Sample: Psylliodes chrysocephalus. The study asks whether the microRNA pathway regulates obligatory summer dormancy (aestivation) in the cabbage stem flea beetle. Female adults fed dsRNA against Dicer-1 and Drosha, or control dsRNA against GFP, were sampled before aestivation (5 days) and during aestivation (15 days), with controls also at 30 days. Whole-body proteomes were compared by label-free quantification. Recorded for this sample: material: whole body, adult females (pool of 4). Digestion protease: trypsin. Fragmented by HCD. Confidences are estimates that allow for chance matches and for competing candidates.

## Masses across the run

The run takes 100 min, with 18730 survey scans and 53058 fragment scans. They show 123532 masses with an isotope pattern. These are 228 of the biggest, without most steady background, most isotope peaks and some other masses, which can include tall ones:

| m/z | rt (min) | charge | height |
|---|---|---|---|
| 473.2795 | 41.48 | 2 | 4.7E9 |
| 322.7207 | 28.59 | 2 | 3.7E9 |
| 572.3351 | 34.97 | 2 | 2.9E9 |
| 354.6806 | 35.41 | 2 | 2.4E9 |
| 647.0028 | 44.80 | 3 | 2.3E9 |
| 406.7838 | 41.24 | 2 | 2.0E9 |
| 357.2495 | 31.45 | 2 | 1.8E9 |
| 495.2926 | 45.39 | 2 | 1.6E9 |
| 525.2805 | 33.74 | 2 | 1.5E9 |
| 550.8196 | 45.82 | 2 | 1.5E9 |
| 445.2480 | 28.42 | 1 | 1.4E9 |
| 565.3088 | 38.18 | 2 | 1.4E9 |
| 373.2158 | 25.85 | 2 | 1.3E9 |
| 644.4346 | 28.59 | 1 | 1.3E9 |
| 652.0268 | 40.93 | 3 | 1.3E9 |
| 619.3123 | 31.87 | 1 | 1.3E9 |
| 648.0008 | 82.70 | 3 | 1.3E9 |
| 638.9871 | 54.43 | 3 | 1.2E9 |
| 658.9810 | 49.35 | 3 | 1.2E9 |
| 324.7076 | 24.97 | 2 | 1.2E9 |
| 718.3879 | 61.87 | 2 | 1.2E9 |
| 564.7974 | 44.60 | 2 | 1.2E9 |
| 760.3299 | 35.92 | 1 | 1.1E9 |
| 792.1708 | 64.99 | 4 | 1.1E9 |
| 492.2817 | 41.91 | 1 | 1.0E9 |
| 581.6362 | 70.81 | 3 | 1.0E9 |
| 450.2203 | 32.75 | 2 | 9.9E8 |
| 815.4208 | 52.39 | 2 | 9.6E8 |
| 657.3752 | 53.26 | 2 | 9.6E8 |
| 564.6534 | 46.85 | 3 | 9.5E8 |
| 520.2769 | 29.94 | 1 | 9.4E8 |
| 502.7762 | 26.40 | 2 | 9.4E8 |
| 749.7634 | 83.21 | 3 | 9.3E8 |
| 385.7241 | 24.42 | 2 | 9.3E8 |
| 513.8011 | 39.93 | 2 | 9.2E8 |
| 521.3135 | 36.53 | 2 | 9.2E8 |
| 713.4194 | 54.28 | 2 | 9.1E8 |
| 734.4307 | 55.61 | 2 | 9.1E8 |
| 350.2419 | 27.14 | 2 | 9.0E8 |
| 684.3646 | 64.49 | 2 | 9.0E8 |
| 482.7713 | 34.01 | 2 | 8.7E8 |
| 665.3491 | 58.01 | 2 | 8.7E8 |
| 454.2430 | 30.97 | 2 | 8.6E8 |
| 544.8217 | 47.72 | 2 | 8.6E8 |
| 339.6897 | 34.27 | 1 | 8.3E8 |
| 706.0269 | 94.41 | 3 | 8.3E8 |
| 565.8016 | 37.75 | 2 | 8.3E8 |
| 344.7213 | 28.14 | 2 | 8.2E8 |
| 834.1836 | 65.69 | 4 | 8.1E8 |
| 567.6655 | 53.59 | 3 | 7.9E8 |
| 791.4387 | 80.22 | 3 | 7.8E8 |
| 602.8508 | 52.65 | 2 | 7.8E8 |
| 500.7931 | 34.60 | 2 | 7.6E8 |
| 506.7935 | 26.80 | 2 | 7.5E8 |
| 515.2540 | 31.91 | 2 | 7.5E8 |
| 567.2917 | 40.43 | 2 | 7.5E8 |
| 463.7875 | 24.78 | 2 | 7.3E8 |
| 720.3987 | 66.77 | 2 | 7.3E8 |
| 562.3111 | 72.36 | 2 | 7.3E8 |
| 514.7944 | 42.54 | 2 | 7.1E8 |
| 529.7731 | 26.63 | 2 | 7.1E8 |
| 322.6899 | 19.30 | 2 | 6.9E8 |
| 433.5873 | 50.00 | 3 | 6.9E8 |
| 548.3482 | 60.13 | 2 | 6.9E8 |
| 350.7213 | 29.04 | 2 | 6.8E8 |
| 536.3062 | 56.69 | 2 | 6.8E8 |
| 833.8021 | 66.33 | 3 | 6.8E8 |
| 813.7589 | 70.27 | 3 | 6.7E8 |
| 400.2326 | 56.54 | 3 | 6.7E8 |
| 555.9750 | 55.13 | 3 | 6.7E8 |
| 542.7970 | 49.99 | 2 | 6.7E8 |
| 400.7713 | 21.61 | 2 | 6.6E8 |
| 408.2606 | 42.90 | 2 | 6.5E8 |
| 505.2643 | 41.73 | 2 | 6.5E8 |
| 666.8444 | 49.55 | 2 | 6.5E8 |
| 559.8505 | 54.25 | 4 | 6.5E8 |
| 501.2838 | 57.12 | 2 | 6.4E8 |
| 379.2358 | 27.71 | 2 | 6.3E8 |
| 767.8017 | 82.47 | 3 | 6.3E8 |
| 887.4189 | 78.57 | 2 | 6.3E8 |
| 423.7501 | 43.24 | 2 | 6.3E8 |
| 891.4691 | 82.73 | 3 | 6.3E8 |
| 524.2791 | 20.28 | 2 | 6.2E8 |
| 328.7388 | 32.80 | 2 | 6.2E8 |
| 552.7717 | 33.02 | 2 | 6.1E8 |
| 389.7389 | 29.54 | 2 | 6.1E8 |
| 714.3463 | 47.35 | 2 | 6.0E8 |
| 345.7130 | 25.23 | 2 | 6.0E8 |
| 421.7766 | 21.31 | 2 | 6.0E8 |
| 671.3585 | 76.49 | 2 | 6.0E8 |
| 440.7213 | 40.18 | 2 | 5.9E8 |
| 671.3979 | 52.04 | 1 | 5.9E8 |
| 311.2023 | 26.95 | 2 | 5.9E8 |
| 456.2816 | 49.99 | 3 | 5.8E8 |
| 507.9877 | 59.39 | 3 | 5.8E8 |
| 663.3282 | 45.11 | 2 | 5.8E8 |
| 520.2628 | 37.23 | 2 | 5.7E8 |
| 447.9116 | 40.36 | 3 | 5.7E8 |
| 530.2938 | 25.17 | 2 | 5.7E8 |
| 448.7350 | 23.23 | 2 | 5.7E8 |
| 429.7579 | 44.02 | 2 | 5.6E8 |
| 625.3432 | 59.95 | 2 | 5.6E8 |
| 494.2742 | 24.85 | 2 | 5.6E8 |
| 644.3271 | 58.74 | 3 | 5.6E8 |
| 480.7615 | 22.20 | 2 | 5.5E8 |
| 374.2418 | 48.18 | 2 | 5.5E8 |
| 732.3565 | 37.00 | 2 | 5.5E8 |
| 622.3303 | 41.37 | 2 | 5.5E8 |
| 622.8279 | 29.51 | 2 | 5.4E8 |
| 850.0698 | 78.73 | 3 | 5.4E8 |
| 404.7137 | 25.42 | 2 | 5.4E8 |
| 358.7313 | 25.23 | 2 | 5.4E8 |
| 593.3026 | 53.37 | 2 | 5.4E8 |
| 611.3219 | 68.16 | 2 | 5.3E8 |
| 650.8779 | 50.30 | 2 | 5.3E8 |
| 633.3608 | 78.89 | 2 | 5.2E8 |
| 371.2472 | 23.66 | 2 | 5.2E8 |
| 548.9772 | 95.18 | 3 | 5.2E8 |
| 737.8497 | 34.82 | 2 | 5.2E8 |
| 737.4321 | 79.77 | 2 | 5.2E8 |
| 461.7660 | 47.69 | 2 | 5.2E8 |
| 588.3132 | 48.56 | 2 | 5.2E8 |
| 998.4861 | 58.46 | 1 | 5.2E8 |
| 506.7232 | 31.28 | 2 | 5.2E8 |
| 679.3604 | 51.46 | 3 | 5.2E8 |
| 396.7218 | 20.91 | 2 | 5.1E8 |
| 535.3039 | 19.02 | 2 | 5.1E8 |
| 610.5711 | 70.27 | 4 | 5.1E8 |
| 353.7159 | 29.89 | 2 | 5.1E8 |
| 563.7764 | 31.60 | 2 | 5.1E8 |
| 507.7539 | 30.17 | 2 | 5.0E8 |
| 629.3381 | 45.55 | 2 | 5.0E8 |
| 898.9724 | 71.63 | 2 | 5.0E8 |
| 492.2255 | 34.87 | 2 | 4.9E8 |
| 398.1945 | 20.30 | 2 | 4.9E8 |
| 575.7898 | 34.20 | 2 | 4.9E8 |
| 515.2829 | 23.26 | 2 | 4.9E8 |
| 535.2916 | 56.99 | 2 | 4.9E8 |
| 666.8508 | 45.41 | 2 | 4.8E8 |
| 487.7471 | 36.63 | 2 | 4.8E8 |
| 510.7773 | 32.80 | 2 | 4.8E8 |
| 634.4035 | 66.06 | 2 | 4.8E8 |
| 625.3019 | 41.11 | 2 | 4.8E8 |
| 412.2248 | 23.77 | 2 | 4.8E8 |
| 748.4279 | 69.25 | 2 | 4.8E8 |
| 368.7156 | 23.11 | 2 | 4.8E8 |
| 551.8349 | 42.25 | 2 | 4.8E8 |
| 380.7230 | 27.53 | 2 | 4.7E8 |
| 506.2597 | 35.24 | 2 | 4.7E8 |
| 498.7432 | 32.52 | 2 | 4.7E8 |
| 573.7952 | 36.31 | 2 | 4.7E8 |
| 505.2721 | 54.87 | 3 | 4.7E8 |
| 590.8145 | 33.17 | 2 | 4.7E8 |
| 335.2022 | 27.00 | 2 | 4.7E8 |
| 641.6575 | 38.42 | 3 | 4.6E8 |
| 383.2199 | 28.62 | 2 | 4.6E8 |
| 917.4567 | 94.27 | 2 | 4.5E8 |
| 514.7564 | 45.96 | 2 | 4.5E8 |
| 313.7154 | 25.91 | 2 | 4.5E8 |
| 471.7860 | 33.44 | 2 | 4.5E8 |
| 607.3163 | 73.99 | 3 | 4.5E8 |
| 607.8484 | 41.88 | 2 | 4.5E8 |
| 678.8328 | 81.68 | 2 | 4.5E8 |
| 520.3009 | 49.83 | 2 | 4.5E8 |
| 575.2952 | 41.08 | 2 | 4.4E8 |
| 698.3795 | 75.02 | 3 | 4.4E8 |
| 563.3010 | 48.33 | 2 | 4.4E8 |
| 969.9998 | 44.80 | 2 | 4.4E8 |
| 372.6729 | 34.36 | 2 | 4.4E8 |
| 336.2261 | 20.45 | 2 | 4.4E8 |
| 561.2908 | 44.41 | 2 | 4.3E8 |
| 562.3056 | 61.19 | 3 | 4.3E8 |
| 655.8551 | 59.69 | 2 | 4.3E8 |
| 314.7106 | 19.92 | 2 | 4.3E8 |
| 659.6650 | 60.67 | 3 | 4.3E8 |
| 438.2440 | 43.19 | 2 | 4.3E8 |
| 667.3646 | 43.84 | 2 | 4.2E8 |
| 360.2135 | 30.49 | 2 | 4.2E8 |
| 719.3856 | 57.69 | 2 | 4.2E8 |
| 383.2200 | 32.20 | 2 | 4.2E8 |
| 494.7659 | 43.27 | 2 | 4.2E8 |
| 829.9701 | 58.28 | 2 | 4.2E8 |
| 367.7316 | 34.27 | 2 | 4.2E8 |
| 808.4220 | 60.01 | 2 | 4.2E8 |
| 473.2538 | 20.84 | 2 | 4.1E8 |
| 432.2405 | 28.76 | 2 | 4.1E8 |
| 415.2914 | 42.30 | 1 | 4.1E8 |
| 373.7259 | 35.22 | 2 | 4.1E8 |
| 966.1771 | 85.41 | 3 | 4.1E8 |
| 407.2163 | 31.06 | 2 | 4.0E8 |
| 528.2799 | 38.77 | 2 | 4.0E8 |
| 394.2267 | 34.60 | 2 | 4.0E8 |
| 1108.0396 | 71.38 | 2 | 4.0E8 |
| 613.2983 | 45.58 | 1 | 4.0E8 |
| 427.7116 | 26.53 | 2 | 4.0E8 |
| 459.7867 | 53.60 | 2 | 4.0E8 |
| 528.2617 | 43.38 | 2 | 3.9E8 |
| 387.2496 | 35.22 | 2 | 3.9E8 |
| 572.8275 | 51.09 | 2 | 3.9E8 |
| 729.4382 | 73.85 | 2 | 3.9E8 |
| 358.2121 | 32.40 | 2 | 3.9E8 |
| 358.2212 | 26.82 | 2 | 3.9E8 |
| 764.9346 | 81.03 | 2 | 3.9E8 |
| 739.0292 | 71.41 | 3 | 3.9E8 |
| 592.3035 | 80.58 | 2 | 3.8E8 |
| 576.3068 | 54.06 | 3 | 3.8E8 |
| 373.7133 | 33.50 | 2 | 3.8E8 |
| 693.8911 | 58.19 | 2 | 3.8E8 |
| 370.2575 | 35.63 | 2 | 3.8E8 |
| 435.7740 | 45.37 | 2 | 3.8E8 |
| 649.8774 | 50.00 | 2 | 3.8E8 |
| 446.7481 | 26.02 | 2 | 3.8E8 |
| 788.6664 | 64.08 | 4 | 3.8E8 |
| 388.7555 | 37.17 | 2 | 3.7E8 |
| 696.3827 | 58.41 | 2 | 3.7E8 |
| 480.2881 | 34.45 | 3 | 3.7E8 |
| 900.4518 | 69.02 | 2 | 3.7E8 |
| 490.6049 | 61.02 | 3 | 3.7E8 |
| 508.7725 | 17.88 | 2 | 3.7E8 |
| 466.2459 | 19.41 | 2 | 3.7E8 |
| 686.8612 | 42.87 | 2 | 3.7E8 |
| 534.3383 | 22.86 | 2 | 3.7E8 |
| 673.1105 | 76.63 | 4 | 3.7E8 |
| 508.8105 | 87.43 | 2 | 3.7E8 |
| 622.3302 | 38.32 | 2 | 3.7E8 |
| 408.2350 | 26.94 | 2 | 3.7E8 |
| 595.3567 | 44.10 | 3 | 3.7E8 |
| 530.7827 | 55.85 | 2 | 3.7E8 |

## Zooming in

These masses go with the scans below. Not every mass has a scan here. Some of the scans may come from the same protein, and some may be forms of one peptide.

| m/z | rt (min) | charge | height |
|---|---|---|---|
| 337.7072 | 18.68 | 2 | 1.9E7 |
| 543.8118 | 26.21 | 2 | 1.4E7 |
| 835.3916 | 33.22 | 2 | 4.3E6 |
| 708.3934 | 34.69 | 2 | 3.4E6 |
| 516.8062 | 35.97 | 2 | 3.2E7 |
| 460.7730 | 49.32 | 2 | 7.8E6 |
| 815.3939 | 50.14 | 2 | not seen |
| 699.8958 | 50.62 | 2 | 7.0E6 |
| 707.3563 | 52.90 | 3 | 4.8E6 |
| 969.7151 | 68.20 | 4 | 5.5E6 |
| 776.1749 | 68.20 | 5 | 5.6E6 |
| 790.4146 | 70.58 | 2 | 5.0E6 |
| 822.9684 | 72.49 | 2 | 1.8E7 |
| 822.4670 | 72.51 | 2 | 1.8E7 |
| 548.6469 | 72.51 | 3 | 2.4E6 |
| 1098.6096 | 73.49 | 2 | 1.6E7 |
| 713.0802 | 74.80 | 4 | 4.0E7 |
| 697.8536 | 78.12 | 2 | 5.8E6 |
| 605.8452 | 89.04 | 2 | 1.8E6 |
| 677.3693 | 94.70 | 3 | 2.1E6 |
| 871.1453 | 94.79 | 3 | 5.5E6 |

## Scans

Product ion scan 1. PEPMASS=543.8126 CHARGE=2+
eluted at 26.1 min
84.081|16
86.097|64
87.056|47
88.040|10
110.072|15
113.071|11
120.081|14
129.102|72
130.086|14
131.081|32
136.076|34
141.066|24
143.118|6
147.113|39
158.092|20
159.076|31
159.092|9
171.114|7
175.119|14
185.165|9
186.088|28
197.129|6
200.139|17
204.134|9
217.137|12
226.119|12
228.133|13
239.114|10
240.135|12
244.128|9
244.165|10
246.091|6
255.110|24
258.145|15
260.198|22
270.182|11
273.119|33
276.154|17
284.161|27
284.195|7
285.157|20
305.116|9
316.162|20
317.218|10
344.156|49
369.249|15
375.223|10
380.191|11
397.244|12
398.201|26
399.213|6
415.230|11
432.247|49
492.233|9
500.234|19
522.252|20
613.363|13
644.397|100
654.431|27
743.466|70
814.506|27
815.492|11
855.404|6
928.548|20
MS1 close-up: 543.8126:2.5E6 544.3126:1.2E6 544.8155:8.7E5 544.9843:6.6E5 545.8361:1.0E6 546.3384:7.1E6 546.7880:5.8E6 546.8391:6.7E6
Interpretation: GTNAVVLGVEK
Estimated probability: 99%
Other contenders: nothing close
Source protein: Proteasome subunit alpha type (PSYICH_LOCUS9129, A0A9P0CYY3)
Assigned peaks:
644.397  y6
129.102  y1-H2O
743.466  y7
86.097  immonium L/I
344.156  b4
432.247  y4
87.056  immonium N
147.113  y1
273.119  b3
131.081  a2
159.076  b2
186.088  internal-NA
814.506  y8
255.110  b3-H2O
141.066  b2-H2O
316.162  a4
928.548  y9
285.157  internal-NAV
158.092  internal-NA-CO
276.154  y2
84.081  immonium K-NH3
258.145  y2-H2O
369.249  internal-VVLG
130.086  y1-NH3
270.182  internal-AVV
375.223  y3
171.114  internal-AV
143.118  internal-AV-CO

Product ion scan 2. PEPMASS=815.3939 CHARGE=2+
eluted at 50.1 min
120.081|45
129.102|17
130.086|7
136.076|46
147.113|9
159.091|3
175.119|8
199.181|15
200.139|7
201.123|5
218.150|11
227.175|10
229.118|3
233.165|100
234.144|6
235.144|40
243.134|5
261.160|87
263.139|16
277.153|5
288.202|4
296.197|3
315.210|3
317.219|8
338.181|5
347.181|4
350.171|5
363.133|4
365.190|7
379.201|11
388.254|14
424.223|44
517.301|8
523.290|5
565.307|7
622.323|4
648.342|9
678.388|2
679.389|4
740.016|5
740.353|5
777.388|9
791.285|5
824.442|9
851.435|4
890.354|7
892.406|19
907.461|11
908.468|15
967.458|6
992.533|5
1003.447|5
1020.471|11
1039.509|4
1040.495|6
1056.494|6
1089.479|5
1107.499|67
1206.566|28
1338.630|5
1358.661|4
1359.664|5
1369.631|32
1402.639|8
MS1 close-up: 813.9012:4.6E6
Interpretation: FIYVSQDEMEAVAK
Estimated probability: 99%
Other contenders: nothing close
Source protein: DDRGK domain-containing protein 1 (PSYICH_LOCUS14686, A0A9P0DDG9)
Assigned peaks:
233.165  a2
261.160  b2
1107.499  y10
136.076  immonium Y
120.081  immonium F
424.223  b3
235.144  internal-YV-CO
1369.631  y12
1206.566  y11
892.406  y8
129.102  y1-H2O
263.139  internal-YV
388.254  y4
218.150  y2
1020.471  y9
777.388  y7
147.113  y1
648.342  y6
517.301  y5
317.219  y3
200.139  y2-H2O
130.086  y1-NH3
350.171  internal-YVS
523.290  b4
277.153  internal-IY
1003.447  y9-NH3
1089.479  y10-H2O
201.123  y2-NH3

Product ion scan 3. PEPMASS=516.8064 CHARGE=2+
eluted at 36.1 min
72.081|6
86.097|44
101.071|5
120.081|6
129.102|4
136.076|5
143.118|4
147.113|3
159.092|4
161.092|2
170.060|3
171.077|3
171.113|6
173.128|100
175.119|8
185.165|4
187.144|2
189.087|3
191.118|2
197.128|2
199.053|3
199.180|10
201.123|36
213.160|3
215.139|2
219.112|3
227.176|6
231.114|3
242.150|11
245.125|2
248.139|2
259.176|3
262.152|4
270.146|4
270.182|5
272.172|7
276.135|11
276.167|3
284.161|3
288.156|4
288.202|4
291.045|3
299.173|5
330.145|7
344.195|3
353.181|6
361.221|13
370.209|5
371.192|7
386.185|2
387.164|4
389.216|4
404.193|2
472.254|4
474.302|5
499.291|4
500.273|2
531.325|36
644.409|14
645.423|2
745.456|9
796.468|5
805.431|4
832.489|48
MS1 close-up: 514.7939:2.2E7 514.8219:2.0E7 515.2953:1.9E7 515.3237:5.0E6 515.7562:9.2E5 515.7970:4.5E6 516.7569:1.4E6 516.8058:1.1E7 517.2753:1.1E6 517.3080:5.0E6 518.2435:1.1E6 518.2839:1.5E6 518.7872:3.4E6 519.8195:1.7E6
Interpretation: SISTLGLVSR
Estimated probability: 99%
Other contenders: nothing close
Source protein: cystathionine beta-synthase (PSYICH_LOCUS7836, A0A9P0CUV8)
Assigned peaks:
173.128  a2
832.489  y8
86.097  immonium L/I
201.123  b2
531.325  y5
644.409  y6
361.221  y3
745.456  y7
175.119  y1
371.192  b4-H2O
171.113  internal-LG
72.081  immonium V
270.182  internal-GLV
474.302  y4
185.165  internal-LV-CO
262.152  y2
288.156  b3
143.118  internal-LG-CO
270.146  b3-H2O
344.195  y3-NH3
189.087  internal-ST
213.160  internal-LV
171.077  internal-ST-H2O
197.128  internal-TL-H2O
215.139  internal-TL
245.125  y2-NH3
161.092  internal-ST-CO
187.144  internal-TL-CO

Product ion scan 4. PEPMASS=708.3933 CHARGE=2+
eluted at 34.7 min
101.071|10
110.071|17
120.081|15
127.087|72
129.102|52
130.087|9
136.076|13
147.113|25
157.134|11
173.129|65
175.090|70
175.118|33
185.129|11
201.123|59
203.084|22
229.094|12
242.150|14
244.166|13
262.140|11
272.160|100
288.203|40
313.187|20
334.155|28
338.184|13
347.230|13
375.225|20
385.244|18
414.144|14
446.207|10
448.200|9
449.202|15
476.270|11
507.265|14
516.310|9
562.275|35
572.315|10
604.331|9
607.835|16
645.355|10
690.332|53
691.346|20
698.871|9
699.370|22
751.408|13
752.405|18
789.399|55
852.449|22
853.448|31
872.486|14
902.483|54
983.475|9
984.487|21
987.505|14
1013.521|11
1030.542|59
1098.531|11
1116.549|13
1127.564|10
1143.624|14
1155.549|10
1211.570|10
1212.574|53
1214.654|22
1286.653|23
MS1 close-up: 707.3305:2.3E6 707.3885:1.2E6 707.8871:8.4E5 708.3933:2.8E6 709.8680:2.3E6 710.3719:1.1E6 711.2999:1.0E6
Interpretation: no confident match
A peptide near this m/z would explain some peaks: AMGGNMTFQESLK, 2+, precursor 707.33. Ions: y1 147.113, b2 203.084, y3 347.230, y4 476.270, y5 604.331, y7 852.449, y11 1211.570

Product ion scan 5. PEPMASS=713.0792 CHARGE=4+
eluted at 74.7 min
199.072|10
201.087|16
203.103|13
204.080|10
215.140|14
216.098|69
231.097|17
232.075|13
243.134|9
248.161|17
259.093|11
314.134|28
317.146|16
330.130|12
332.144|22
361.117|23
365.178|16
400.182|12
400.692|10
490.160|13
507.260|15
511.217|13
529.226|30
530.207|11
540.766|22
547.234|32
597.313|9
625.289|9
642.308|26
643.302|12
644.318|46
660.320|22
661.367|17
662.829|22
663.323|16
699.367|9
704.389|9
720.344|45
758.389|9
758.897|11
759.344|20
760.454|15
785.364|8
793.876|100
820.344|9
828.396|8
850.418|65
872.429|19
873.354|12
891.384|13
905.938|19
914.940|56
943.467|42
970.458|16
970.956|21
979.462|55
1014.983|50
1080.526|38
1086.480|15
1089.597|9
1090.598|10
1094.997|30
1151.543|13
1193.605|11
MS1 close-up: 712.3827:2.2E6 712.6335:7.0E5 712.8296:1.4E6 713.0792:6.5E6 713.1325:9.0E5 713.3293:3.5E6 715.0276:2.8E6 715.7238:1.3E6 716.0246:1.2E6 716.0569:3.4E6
Interpretation: no confident match

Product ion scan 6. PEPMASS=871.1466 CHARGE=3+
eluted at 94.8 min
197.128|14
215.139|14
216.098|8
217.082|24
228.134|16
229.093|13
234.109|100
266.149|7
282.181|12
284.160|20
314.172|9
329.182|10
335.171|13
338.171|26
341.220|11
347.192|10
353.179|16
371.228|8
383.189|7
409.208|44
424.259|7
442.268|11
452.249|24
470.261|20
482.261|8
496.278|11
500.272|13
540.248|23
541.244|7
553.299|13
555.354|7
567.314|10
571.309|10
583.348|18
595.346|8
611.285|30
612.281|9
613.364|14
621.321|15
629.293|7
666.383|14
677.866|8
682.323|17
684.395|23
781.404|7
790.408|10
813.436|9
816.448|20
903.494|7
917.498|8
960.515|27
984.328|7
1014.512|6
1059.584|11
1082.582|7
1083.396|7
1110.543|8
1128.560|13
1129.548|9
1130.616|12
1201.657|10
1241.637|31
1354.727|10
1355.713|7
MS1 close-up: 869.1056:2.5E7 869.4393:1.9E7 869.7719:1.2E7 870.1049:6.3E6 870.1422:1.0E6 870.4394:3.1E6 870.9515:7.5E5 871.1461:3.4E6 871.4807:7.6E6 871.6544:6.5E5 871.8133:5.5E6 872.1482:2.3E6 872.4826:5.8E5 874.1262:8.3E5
Interpretation: VSIAELAENSNILINLTPVSSVITN
Estimated probability: 99%
Other contenders: nothing close
Source protein: DDRGK domain-containing protein 1 (PSYICH_LOCUS14686, A0A9P0DDG9)
Assigned peaks:
234.109  y2
1241.637  b12
217.082  y2-NH3
684.395  b7
470.261  internal-PVSSV
284.160  internal-PVS
816.448  y8
583.348  internal-PVSSVI
666.383  b7-H2O
613.364  b6
500.272  b5
1128.560  b11
282.181  b3-H2O
442.268  internal-INLT
341.220  internal-NIL
347.192  y3
1354.727  b13
329.182  y3-H2O
813.436  b8
314.172  internal-IAE
595.346  b6-H2O
216.098  y2-H2O
917.498  y9
371.228  b4
1110.543  b11-H2O
482.261  b5-H2O
266.149  internal-PVS-H2O
1014.512  b10

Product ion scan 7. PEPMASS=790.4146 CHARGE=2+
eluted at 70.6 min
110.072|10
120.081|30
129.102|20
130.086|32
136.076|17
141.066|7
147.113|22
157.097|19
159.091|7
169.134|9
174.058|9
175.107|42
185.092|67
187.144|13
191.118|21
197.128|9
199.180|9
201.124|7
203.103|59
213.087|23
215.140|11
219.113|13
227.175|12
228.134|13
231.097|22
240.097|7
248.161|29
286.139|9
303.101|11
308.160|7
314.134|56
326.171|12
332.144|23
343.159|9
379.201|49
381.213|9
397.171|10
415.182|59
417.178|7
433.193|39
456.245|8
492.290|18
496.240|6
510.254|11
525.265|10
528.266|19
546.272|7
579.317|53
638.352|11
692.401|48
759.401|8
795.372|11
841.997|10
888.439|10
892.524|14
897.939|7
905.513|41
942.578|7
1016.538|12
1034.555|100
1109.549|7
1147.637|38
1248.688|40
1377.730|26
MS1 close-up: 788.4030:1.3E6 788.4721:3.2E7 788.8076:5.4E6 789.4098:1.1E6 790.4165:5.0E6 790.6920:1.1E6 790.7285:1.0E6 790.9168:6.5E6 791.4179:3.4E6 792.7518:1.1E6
Interpretation: TTETIENVLSIMTK
Estimated probability: 99%
Other contenders: nothing close
Source protein: cystathionine beta-synthase (PSYICH_LOCUS7836, A0A9P0CUV8)
Assigned peaks:
1034.555  y9
185.092  b2-H2O
415.182  b4-H2O
203.103  b2
314.134  b3-H2O
579.317  y5
379.201  y3
692.401  y6
175.107  a2
905.513  y8
1248.688  y11
433.193  b4
1147.637  y10
130.086  y1-NH3
248.161  y2
1377.730  y12
213.087  internal-TE-H2O
332.144  b3
147.113  y1
231.097  internal-TE
129.102  y1-H2O
528.266  b5-H2O
492.290  y4
187.144  internal-TI-CO
1016.538  y9-H2O
215.140  internal-TI
888.439  b8
197.128  internal-TI-H2O
343.159  internal-ENV
456.245  internal-IENV
546.272  b5
201.124  internal-LS

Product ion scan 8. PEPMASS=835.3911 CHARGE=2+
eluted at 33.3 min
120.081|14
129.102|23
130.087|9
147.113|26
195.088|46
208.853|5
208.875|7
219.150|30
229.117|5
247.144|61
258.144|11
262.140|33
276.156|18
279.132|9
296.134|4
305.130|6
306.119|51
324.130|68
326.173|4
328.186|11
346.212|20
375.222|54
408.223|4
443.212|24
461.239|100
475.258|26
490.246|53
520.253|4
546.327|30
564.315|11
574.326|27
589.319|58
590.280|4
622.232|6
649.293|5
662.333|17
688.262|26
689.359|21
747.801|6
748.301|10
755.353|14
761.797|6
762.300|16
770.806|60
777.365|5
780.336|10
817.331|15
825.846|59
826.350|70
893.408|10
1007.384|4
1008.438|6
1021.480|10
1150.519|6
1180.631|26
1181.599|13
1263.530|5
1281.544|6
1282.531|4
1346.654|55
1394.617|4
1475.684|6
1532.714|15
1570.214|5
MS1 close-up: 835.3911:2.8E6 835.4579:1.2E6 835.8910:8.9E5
Interpretation: HGEPVEMLDGDTIEK
Estimated probability: 99%
Other contenders: nothing close
Source protein: Proteasome subunit alpha type (PSYICH_LOCUS9129, A0A9P0CYY3)
Assigned peaks:
324.130  b3
1346.654  y12
306.119  b3-H2O
195.088  b2
147.113  y1
129.102  y1-H2O
276.156  y2
662.333  y6
1532.714  y14
258.144  y2-H2O
780.336  b7
893.408  b8
1021.480  y9
130.087  y1-NH3
1150.519  y10
1475.684  y13
1008.438  b9
1281.544  b12
649.293  b6
777.365  y7
1263.530  b12-H2O
1394.617  b13
296.134  a3
520.253  b5
326.173  internal-EPV

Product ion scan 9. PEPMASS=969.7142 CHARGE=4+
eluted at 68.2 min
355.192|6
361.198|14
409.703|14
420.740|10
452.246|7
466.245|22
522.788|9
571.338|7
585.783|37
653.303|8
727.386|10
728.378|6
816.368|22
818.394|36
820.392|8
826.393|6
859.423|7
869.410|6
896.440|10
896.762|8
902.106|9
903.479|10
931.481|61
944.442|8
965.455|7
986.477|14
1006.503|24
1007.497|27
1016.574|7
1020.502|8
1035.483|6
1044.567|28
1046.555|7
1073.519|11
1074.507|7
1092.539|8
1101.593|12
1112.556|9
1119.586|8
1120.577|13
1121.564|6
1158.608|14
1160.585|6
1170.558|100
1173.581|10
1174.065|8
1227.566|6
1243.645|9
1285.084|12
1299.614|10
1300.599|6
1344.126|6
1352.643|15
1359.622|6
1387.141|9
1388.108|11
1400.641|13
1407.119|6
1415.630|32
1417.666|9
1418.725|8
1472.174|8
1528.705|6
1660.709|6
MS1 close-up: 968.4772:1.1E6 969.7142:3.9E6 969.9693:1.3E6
Interpretation: RPFGISC[Carbamidomethyl]LIGGFDDDGKPHLYQTEPSGIYYEWR isolated at M+2
Estimated probability: 99%
Other contenders: nothing close
Source protein: Proteasome subunit alpha type (PSYICH_LOCUS9129, A0A9P0CYY3)
Assigned peaks:
1170.558  y9
931.481  b8
585.783  y9++
818.394  b7
1415.630  y24++
1044.567  b9
466.245  b8++
816.368  y5
1352.643  b24++
1158.608  b11
361.198  y2
986.477  y7
409.703  b7++
1400.641  y11
1285.084  y21++
1101.593  b10
1073.519  y8
1173.581  b21++
1299.614  y10
522.788  b9++
1112.556  y18++
902.106  b24+++
1387.141  y23++
653.303  y4
1472.174  y25++
1016.574  a9
1074.507  b29+++
571.338  b5
1528.705  y12
1227.566  y20++
1407.119  y24-NH3++
1344.126  b24-NH3++
1035.483  b19++

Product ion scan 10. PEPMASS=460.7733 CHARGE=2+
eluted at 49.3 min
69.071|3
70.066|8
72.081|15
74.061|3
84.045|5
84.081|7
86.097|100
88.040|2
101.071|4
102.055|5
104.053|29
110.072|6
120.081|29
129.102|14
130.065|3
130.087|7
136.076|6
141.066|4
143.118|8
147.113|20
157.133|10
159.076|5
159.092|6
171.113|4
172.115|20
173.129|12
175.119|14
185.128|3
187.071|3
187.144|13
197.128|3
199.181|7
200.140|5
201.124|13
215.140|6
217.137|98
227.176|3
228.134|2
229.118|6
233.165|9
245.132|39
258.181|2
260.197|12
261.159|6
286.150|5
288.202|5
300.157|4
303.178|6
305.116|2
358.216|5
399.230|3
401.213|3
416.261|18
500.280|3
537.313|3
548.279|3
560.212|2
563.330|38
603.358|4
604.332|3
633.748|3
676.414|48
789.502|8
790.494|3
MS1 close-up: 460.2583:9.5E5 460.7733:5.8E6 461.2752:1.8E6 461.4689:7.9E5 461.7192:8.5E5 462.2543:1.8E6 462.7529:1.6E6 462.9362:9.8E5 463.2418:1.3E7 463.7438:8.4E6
Interpretation: MLLFIQR
Estimated probability: 99%
Other contenders: nothing close
Source protein: ER membrane protein complex subunit 1 (PSYICH_LOCUS14449, A0A9P0D858)
Assigned peaks:
86.097  immonium L/I
217.137  a2
676.414  y5
245.132  b2
563.330  y4
104.053  immonium M
120.081  immonium F
416.261  y3
175.119  y1
233.165  internal-LF-CO
789.502  y6
199.181  internal-LL-CO
261.159  internal-LF
303.178  y2
358.216  b3
84.045  immonium Q-NH3
286.150  y2-NH3
101.071  immonium Q
227.176  internal-LL

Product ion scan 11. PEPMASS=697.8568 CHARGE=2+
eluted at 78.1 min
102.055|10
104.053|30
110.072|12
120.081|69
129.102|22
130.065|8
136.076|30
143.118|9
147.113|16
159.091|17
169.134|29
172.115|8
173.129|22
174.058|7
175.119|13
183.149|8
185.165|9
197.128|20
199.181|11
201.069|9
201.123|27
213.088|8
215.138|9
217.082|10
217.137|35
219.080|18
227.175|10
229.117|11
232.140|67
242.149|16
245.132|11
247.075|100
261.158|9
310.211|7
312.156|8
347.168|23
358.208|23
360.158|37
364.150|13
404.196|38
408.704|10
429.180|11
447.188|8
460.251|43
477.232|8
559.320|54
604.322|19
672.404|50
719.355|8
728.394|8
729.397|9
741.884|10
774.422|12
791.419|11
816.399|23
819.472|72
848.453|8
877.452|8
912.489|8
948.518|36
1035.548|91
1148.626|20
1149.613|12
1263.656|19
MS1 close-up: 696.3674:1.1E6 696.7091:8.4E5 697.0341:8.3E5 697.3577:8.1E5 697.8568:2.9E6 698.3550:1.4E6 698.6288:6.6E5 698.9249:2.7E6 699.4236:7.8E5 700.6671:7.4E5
Interpretation: MDISEFLVLDGR
Estimated probability: 90%
Other contenders: nothing close
Source protein: ER membrane protein complex subunit 1 (PSYICH_LOCUS14449, A0A9P0D858)
Assigned peaks:
247.075  b2
1035.548  y9
819.472  y7
120.081  immonium F
232.140  y2
559.320  y5
672.404  y6
460.251  y4
360.158  b3
948.518  y8
104.053  immonium M
201.123  internal-IS
347.168  y3
173.129  internal-IS-CO
1148.626  y10
1263.656  y11
219.080  a2
175.119  y1
364.150  internal-SEF
229.117  internal-DI
429.180  b4-H2O
217.082  internal-SE
102.055  immonium E
261.158  internal-FL
447.188  b4
477.232  internal-ISEF

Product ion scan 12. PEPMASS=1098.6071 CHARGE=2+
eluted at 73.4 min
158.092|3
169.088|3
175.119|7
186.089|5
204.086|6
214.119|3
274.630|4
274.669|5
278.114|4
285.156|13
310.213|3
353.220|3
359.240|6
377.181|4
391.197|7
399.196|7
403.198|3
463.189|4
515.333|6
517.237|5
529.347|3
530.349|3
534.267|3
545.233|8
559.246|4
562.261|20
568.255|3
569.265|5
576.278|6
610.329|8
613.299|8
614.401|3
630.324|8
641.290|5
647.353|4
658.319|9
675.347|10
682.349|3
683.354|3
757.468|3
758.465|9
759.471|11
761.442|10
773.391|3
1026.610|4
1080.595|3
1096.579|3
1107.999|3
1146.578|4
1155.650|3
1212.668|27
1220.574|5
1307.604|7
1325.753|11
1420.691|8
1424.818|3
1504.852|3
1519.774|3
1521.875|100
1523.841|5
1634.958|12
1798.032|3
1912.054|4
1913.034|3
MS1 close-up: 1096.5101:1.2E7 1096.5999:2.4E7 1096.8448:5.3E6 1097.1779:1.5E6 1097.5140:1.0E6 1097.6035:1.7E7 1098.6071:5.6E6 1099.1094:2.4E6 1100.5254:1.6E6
Interpretation: NAVNYLPVIGENGQIVGVAIR
Estimated probability: 99%
Other contenders: nothing close
Source protein: cystathionine beta-synthase (PSYICH_LOCUS7836, A0A9P0CUV8)
Assigned peaks:
1521.875  y15
1212.668  y12
562.261  b5
285.156  b3
1634.958  y16
1325.753  y13
675.347  b6
761.442  y15++
658.319  b6-NH3
545.233  b5-NH3
175.119  y1
391.197  internal-NYL
399.196  b4
359.240  y3
515.333  y5
186.089  b2
278.114  internal-NY
647.353  a6
1912.054  y18
1026.610  y10
377.181  internal-VNY
1155.650  y11
614.401  y6
1798.032  y17
534.267  a5
1504.852  y15-NH3
158.092  a2
214.119  internal-VN
310.213  internal-LPV
1424.818  y14

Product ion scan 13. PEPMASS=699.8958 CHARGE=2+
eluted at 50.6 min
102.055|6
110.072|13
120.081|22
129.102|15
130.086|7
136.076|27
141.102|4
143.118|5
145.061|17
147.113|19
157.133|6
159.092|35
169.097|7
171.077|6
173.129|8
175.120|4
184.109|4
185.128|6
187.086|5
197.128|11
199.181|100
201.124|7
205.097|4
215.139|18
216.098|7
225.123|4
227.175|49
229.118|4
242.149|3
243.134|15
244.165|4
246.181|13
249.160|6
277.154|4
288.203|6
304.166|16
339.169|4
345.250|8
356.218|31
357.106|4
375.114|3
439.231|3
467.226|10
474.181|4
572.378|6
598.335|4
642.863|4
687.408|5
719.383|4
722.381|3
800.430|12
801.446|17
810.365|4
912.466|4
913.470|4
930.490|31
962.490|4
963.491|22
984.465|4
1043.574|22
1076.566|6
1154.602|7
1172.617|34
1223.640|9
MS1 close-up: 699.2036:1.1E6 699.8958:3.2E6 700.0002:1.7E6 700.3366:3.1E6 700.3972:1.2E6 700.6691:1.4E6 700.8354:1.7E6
Interpretation: LIEIENDNLVVK
Estimated probability: 99%
Other contenders: nothing close
Source protein: ER membrane protein complex subunit 1 (PSYICH_LOCUS14449, A0A9P0D858)
Assigned peaks:
199.181  a2
227.175  b2
1172.617  y10
930.490  y8
356.218  b3
1043.574  y9
147.113  y1
215.139  internal-IE-CO
801.446  y7
243.134  internal-IE
129.102  y1-H2O
246.181  y2
345.250  y3
1154.602  y10-H2O
130.086  y1-NH3
572.378  y5
102.055  immonium E
687.408  y6
225.123  internal-IE-H2O
913.470  y8-NH3

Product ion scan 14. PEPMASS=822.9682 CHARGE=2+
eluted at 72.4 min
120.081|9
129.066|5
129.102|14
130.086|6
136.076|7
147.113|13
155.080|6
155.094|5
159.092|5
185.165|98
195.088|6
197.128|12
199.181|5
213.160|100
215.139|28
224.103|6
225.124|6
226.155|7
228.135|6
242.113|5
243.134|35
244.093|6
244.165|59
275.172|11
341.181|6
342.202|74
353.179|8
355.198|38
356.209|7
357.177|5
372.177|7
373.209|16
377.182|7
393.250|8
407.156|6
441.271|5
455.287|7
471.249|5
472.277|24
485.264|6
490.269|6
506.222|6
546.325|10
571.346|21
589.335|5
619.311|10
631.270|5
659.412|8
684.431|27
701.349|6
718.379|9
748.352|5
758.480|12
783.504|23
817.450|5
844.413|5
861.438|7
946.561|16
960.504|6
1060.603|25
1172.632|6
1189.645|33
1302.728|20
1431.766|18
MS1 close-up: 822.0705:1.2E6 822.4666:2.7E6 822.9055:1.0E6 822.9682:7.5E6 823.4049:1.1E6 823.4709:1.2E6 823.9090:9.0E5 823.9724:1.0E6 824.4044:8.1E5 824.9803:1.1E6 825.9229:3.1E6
Interpretation: VLEIENYVLVVEPK isolated at M+1
Estimated probability: 99%
Other contenders: nothing close
Source protein: cystathionine beta-synthase (PSYICH_LOCUS7836, A0A9P0CUV8)
Assigned peaks:
213.160  b2
185.165  a2
342.202  b3
244.165  y2
355.198  y3-H2O
243.134  internal-LE
1189.645  y10
215.139  internal-LE-CO
684.431  y6
1060.603  y9
472.277  y4
783.504  y7
571.346  y5
1302.728  y11
1431.766  y12
946.561  y8
373.209  y3
129.102  y1-H2O
147.113  y1
861.438  b7
455.287  b4
372.177  internal-EIE
226.155  y2-H2O
377.182  internal-NYV
136.076  immonium Y
1172.632  y10-NH3
244.093  internal-EN
130.086  y1-NH3
407.156  internal-ENY
506.222  internal-ENYV
225.124  internal-LE-H2O
490.269  internal-NYVL
960.504  b8
485.264  internal-LEIE
357.177  internal-IEN
844.413  b7-NH3
441.271  internal-LVVE

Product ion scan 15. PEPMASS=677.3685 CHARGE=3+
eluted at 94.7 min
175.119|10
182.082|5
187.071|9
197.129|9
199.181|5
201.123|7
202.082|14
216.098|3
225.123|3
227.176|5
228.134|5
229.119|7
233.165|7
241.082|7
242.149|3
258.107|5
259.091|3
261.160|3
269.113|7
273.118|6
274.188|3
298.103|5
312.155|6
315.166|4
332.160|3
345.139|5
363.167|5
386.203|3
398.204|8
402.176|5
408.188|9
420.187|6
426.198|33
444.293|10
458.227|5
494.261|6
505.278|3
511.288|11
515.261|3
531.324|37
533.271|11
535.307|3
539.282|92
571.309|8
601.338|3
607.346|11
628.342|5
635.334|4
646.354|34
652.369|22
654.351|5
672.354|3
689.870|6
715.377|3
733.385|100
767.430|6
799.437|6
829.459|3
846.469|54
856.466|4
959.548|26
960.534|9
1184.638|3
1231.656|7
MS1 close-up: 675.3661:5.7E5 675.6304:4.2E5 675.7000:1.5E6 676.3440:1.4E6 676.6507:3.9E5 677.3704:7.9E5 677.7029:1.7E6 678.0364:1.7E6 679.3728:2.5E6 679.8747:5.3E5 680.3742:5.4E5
Interpretation: [Gln->pyro-Glu]-QLSNLIFGSQLLSDSGLVR
Estimated probability: 99%
Other contenders: nothing close
Source protein: ER membrane protein complex subunit 1 (PSYICH_LOCUS14449, A0A9P0D858)
Assigned peaks:
733.385  y7
539.282  b5
846.469  y8
531.324  y5
646.354  y6
426.198  b4
959.548  y9
652.369  b6
202.082  internal-SN
511.288  a5
444.293  y4
175.119  y1
197.129  a2
408.188  b4-H2O
398.204  a4
1231.656  y12
233.165  internal-IF-CO
201.123  internal-LS
312.155  b3
689.870  y13++
273.118  internal-GSQ
799.437  b7
420.187  internal-FGSQ
228.134  internal-NL
628.342  y6-H2O
227.176  internal-LI
199.181  internal-LI-CO
315.166  y6-NH3++
635.334  b6-NH3
856.466  b8
216.098  internal-SQ
225.123  b2
274.188  y2
242.149  internal-QL
386.203  internal-GSQL
535.307  y10-H2O++
1184.638  b11
715.377  y7-H2O
261.160  internal-IF

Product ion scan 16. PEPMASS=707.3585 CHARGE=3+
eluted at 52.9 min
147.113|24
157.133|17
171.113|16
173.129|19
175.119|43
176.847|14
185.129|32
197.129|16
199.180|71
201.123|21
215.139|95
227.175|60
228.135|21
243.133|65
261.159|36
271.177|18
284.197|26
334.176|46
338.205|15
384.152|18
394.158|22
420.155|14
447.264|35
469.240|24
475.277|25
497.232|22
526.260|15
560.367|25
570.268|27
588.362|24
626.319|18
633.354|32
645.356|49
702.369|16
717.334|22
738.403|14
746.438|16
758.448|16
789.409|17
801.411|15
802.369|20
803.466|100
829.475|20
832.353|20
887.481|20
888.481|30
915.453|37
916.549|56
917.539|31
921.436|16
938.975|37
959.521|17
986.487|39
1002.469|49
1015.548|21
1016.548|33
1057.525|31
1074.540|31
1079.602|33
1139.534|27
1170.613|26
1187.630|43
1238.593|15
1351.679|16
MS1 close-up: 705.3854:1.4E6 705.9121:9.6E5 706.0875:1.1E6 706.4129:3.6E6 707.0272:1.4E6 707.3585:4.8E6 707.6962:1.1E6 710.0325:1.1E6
Interpretation: LESTSHILVHGLDMFYTR isolated at M+1
Estimated probability: 99%
Other contenders: nothing close
Source protein: ER membrane protein complex subunit 1 (PSYICH_LOCUS14449, A0A9P0D858)
Assigned peaks:
215.139  a2
243.133  b2
1002.469  y8
175.119  y1
938.975  y16++
1139.534  y9
570.268  y9++
717.334  y5
832.353  y6
626.319  y16+++
1351.679  y11
1238.593  y10
801.411  y13++

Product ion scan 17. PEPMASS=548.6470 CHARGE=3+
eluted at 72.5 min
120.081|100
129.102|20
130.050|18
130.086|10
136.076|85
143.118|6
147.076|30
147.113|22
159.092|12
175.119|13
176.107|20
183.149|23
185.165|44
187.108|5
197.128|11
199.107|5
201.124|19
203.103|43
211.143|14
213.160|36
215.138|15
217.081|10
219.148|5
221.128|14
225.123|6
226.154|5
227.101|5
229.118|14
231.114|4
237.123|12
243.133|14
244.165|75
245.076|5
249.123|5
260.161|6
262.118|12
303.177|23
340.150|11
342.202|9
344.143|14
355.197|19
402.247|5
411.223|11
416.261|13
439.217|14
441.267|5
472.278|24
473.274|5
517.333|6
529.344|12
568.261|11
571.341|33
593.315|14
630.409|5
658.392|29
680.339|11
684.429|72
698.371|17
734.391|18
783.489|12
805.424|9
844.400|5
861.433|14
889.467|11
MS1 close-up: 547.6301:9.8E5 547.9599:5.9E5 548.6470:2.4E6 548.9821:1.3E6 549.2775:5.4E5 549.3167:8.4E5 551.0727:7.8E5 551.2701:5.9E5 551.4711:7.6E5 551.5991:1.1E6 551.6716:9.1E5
Interpretation: VLEIENYVLVVEPK
Estimated probability: 99%
Other contenders: nothing close
Source protein: cystathionine beta-synthase (PSYICH_LOCUS7836, A0A9P0CUV8)
Assigned peaks:
136.076  immonium Y
244.165  y2
684.429  y6
185.165  a2
213.160  b2
571.341  y5
472.278  y4
147.113  y1
129.102  y1-H2O
355.197  y3-H2O
201.124  internal-VE-CO
698.371  b6
215.138  internal-LE-CO
229.118  internal-VE
861.433  b7
243.133  internal-LE
783.489  y7
130.086  y1-NH3
342.202  b3
225.123  internal-LE-H2O
187.108  y3++
226.154  y2-H2O
227.101  internal-EP
844.400  b7-NH3
199.107  internal-EP-CO
441.267  internal-LVVE

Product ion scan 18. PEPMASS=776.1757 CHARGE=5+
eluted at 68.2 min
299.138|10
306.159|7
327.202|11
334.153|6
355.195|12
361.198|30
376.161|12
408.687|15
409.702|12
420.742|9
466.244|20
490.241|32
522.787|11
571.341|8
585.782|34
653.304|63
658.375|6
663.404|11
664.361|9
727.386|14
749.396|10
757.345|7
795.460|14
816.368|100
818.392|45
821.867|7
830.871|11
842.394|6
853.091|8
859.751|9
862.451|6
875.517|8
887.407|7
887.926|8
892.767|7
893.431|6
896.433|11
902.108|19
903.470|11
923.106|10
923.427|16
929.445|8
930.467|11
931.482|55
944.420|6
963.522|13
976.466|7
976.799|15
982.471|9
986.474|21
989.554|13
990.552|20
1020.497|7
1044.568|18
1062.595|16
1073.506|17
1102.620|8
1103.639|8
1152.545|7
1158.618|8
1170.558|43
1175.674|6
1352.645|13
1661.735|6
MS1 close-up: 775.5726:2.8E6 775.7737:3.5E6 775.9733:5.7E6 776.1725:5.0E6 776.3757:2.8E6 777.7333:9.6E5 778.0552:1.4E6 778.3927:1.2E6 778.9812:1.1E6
Interpretation: RPFGISC[Carbamidomethyl]LIGGFDDDGKPHLYQTEPSGIYYEWR isolated at M+3
Estimated probability: 90%
Other contenders: nothing close
Source protein: Proteasome subunit alpha type (PSYICH_LOCUS9129, A0A9P0CYY3)
Assigned peaks:
816.368  y5
653.304  y4
931.482  b8
818.392  b7
1170.558  y9
585.782  y9++
490.241  y3
361.198  y2
986.474  y7
466.244  b8++
902.108  b24+++
1044.568  b9
1073.506  y8
408.687  y5++
1352.645  b24++
409.702  b7++
522.787  b9++
982.471  b27+++
571.341  b5
1158.618  b11
929.445  y6
1152.545  y9-H2O

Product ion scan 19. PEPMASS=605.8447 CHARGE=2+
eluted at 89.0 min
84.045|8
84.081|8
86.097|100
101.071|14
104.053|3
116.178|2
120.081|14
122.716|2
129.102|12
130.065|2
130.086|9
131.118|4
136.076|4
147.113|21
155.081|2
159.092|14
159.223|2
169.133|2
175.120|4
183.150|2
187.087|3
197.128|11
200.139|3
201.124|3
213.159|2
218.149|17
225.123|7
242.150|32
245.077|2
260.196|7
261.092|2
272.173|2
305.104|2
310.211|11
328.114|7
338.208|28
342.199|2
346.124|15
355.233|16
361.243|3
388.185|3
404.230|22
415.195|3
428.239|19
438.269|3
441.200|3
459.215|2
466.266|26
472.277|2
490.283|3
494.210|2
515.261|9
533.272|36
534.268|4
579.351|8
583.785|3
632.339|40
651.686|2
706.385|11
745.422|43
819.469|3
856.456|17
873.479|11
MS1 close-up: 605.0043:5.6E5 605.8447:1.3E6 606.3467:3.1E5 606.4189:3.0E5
Interpretation: [Gln->pyro-Glu]-QLLQLVEWAK
Estimated probability: 99%
Other contenders: nothing close
Source protein: Nuclear receptor subfamily 2 group B member 4 (PSYICH_LOCUS6110, A0A9P0CP12)
Assigned peaks:
86.097  immonium L/I
745.422  y6
632.339  y5
533.272  y4
242.150  internal-LQ
338.208  b3
466.266  b4
404.230  y3
147.113  y1
428.239  y7-H2O++
856.456  y7-NH3
218.149  y2
355.233  internal-LLQ
159.092  immonium W
101.071  immonium Q
129.102  y1-H2O
197.128  a2
310.211  a3
873.479  y7
130.086  y1-NH3
515.261  y4-H2O
84.045  a1
579.351  b5
84.081  immonium K-NH3
225.123  b2
415.195  internal-VEW
200.139  y2-H2O
438.269  a4
201.124  y2-NH3
213.159  internal-LV

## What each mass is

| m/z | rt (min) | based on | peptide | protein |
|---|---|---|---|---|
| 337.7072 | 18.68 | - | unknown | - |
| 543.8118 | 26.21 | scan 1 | GTNAVVLGVEK | Proteasome subunit alpha type (A0A9P0CYY3) |
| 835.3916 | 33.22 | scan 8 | HGEPVEMLDGDTIEK | Proteasome subunit alpha type (A0A9P0CYY3) |
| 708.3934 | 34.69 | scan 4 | unknown | - |
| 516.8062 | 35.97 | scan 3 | SISTLGLVSR | cystathionine beta-synthase (A0A9P0CUV8) |
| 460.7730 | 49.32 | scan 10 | MLLFIQR | ER membrane protein complex subunit 1 (A0A9P0D858) |
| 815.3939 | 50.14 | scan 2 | FIYVSQDEMEAVAK | DDRGK domain-containing protein 1 (A0A9P0DDG9) |
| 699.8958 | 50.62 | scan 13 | LIEIENDNLVVK | ER membrane protein complex subunit 1 (A0A9P0D858) |
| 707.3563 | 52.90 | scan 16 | LESTSHILVHGLDMFYTR isolated at M+1 | ER membrane protein complex subunit 1 (A0A9P0D858) |
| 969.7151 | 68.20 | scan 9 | RPFGISC[Carbamidomethyl]LIGGFDDDGKPHLYQTEPSGIYYEWR isolated at M+2 | Proteasome subunit alpha type (A0A9P0CYY3) |
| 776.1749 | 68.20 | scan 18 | RPFGISC[Carbamidomethyl]LIGGFDDDGKPHLYQTEPSGIYYEWR isolated at M+3 | Proteasome subunit alpha type (A0A9P0CYY3) |
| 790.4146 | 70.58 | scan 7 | TTETIENVLSIMTK | cystathionine beta-synthase (A0A9P0CUV8) |
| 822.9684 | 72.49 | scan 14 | VLEIENYVLVVEPK isolated at M+1 | cystathionine beta-synthase (A0A9P0CUV8) |
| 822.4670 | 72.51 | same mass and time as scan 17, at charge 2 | VLEIENYVLVVEPK | cystathionine beta-synthase (A0A9P0CUV8) |
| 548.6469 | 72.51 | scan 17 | VLEIENYVLVVEPK | cystathionine beta-synthase (A0A9P0CUV8) |
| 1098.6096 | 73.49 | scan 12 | NAVNYLPVIGENGQIVGVAIR | cystathionine beta-synthase (A0A9P0CUV8) |
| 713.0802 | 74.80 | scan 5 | unknown | - |
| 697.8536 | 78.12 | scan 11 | MDISEFLVLDGR | ER membrane protein complex subunit 1 (A0A9P0D858) |
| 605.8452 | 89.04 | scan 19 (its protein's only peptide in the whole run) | [Gln->pyro-Glu]-QLLQLVEWAK | Nuclear receptor subfamily 2 group B member 4 (A0A9P0CP12) (rests on one peptide) |
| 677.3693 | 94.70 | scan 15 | [Gln->pyro-Glu]-QLSNLIFGSQLLSDSGLVR | ER membrane protein complex subunit 1 (A0A9P0D858) |
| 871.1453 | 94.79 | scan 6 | VSIAELAENSNILINLTPVSSVITN | DDRGK domain-containing protein 1 (A0A9P0DDG9) |

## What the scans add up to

- Scans 1, 8, 9 and 18: 3 peptides of Proteasome subunit alpha type (PSYICH_LOCUS9129, A0A9P0CYY3). These scans cover residues 39-49, 127-159 and 215-229 of its 249 residues.
- Scans 2 and 6: 2 peptides of DDRGK domain-containing protein 1 (PSYICH_LOCUS14686, A0A9P0DDG9). These scans cover residues 240-253 and 261-285 of its 285 residues.
- Scans 3, 7, 12, 14 and 17: 4 peptides of cystathionine beta-synthase (PSYICH_LOCUS7836, A0A9P0CUV8). These scans cover residues 401-435 and 467-490 of its 515 residues.
- Scans 10, 11, 13, 15 and 16: 5 peptides of ER membrane protein complex subunit 1 (PSYICH_LOCUS14449, A0A9P0D858). These scans cover residues 127-138, 249-260, 405-423, 471-477 and 826-843 of its 890 residues.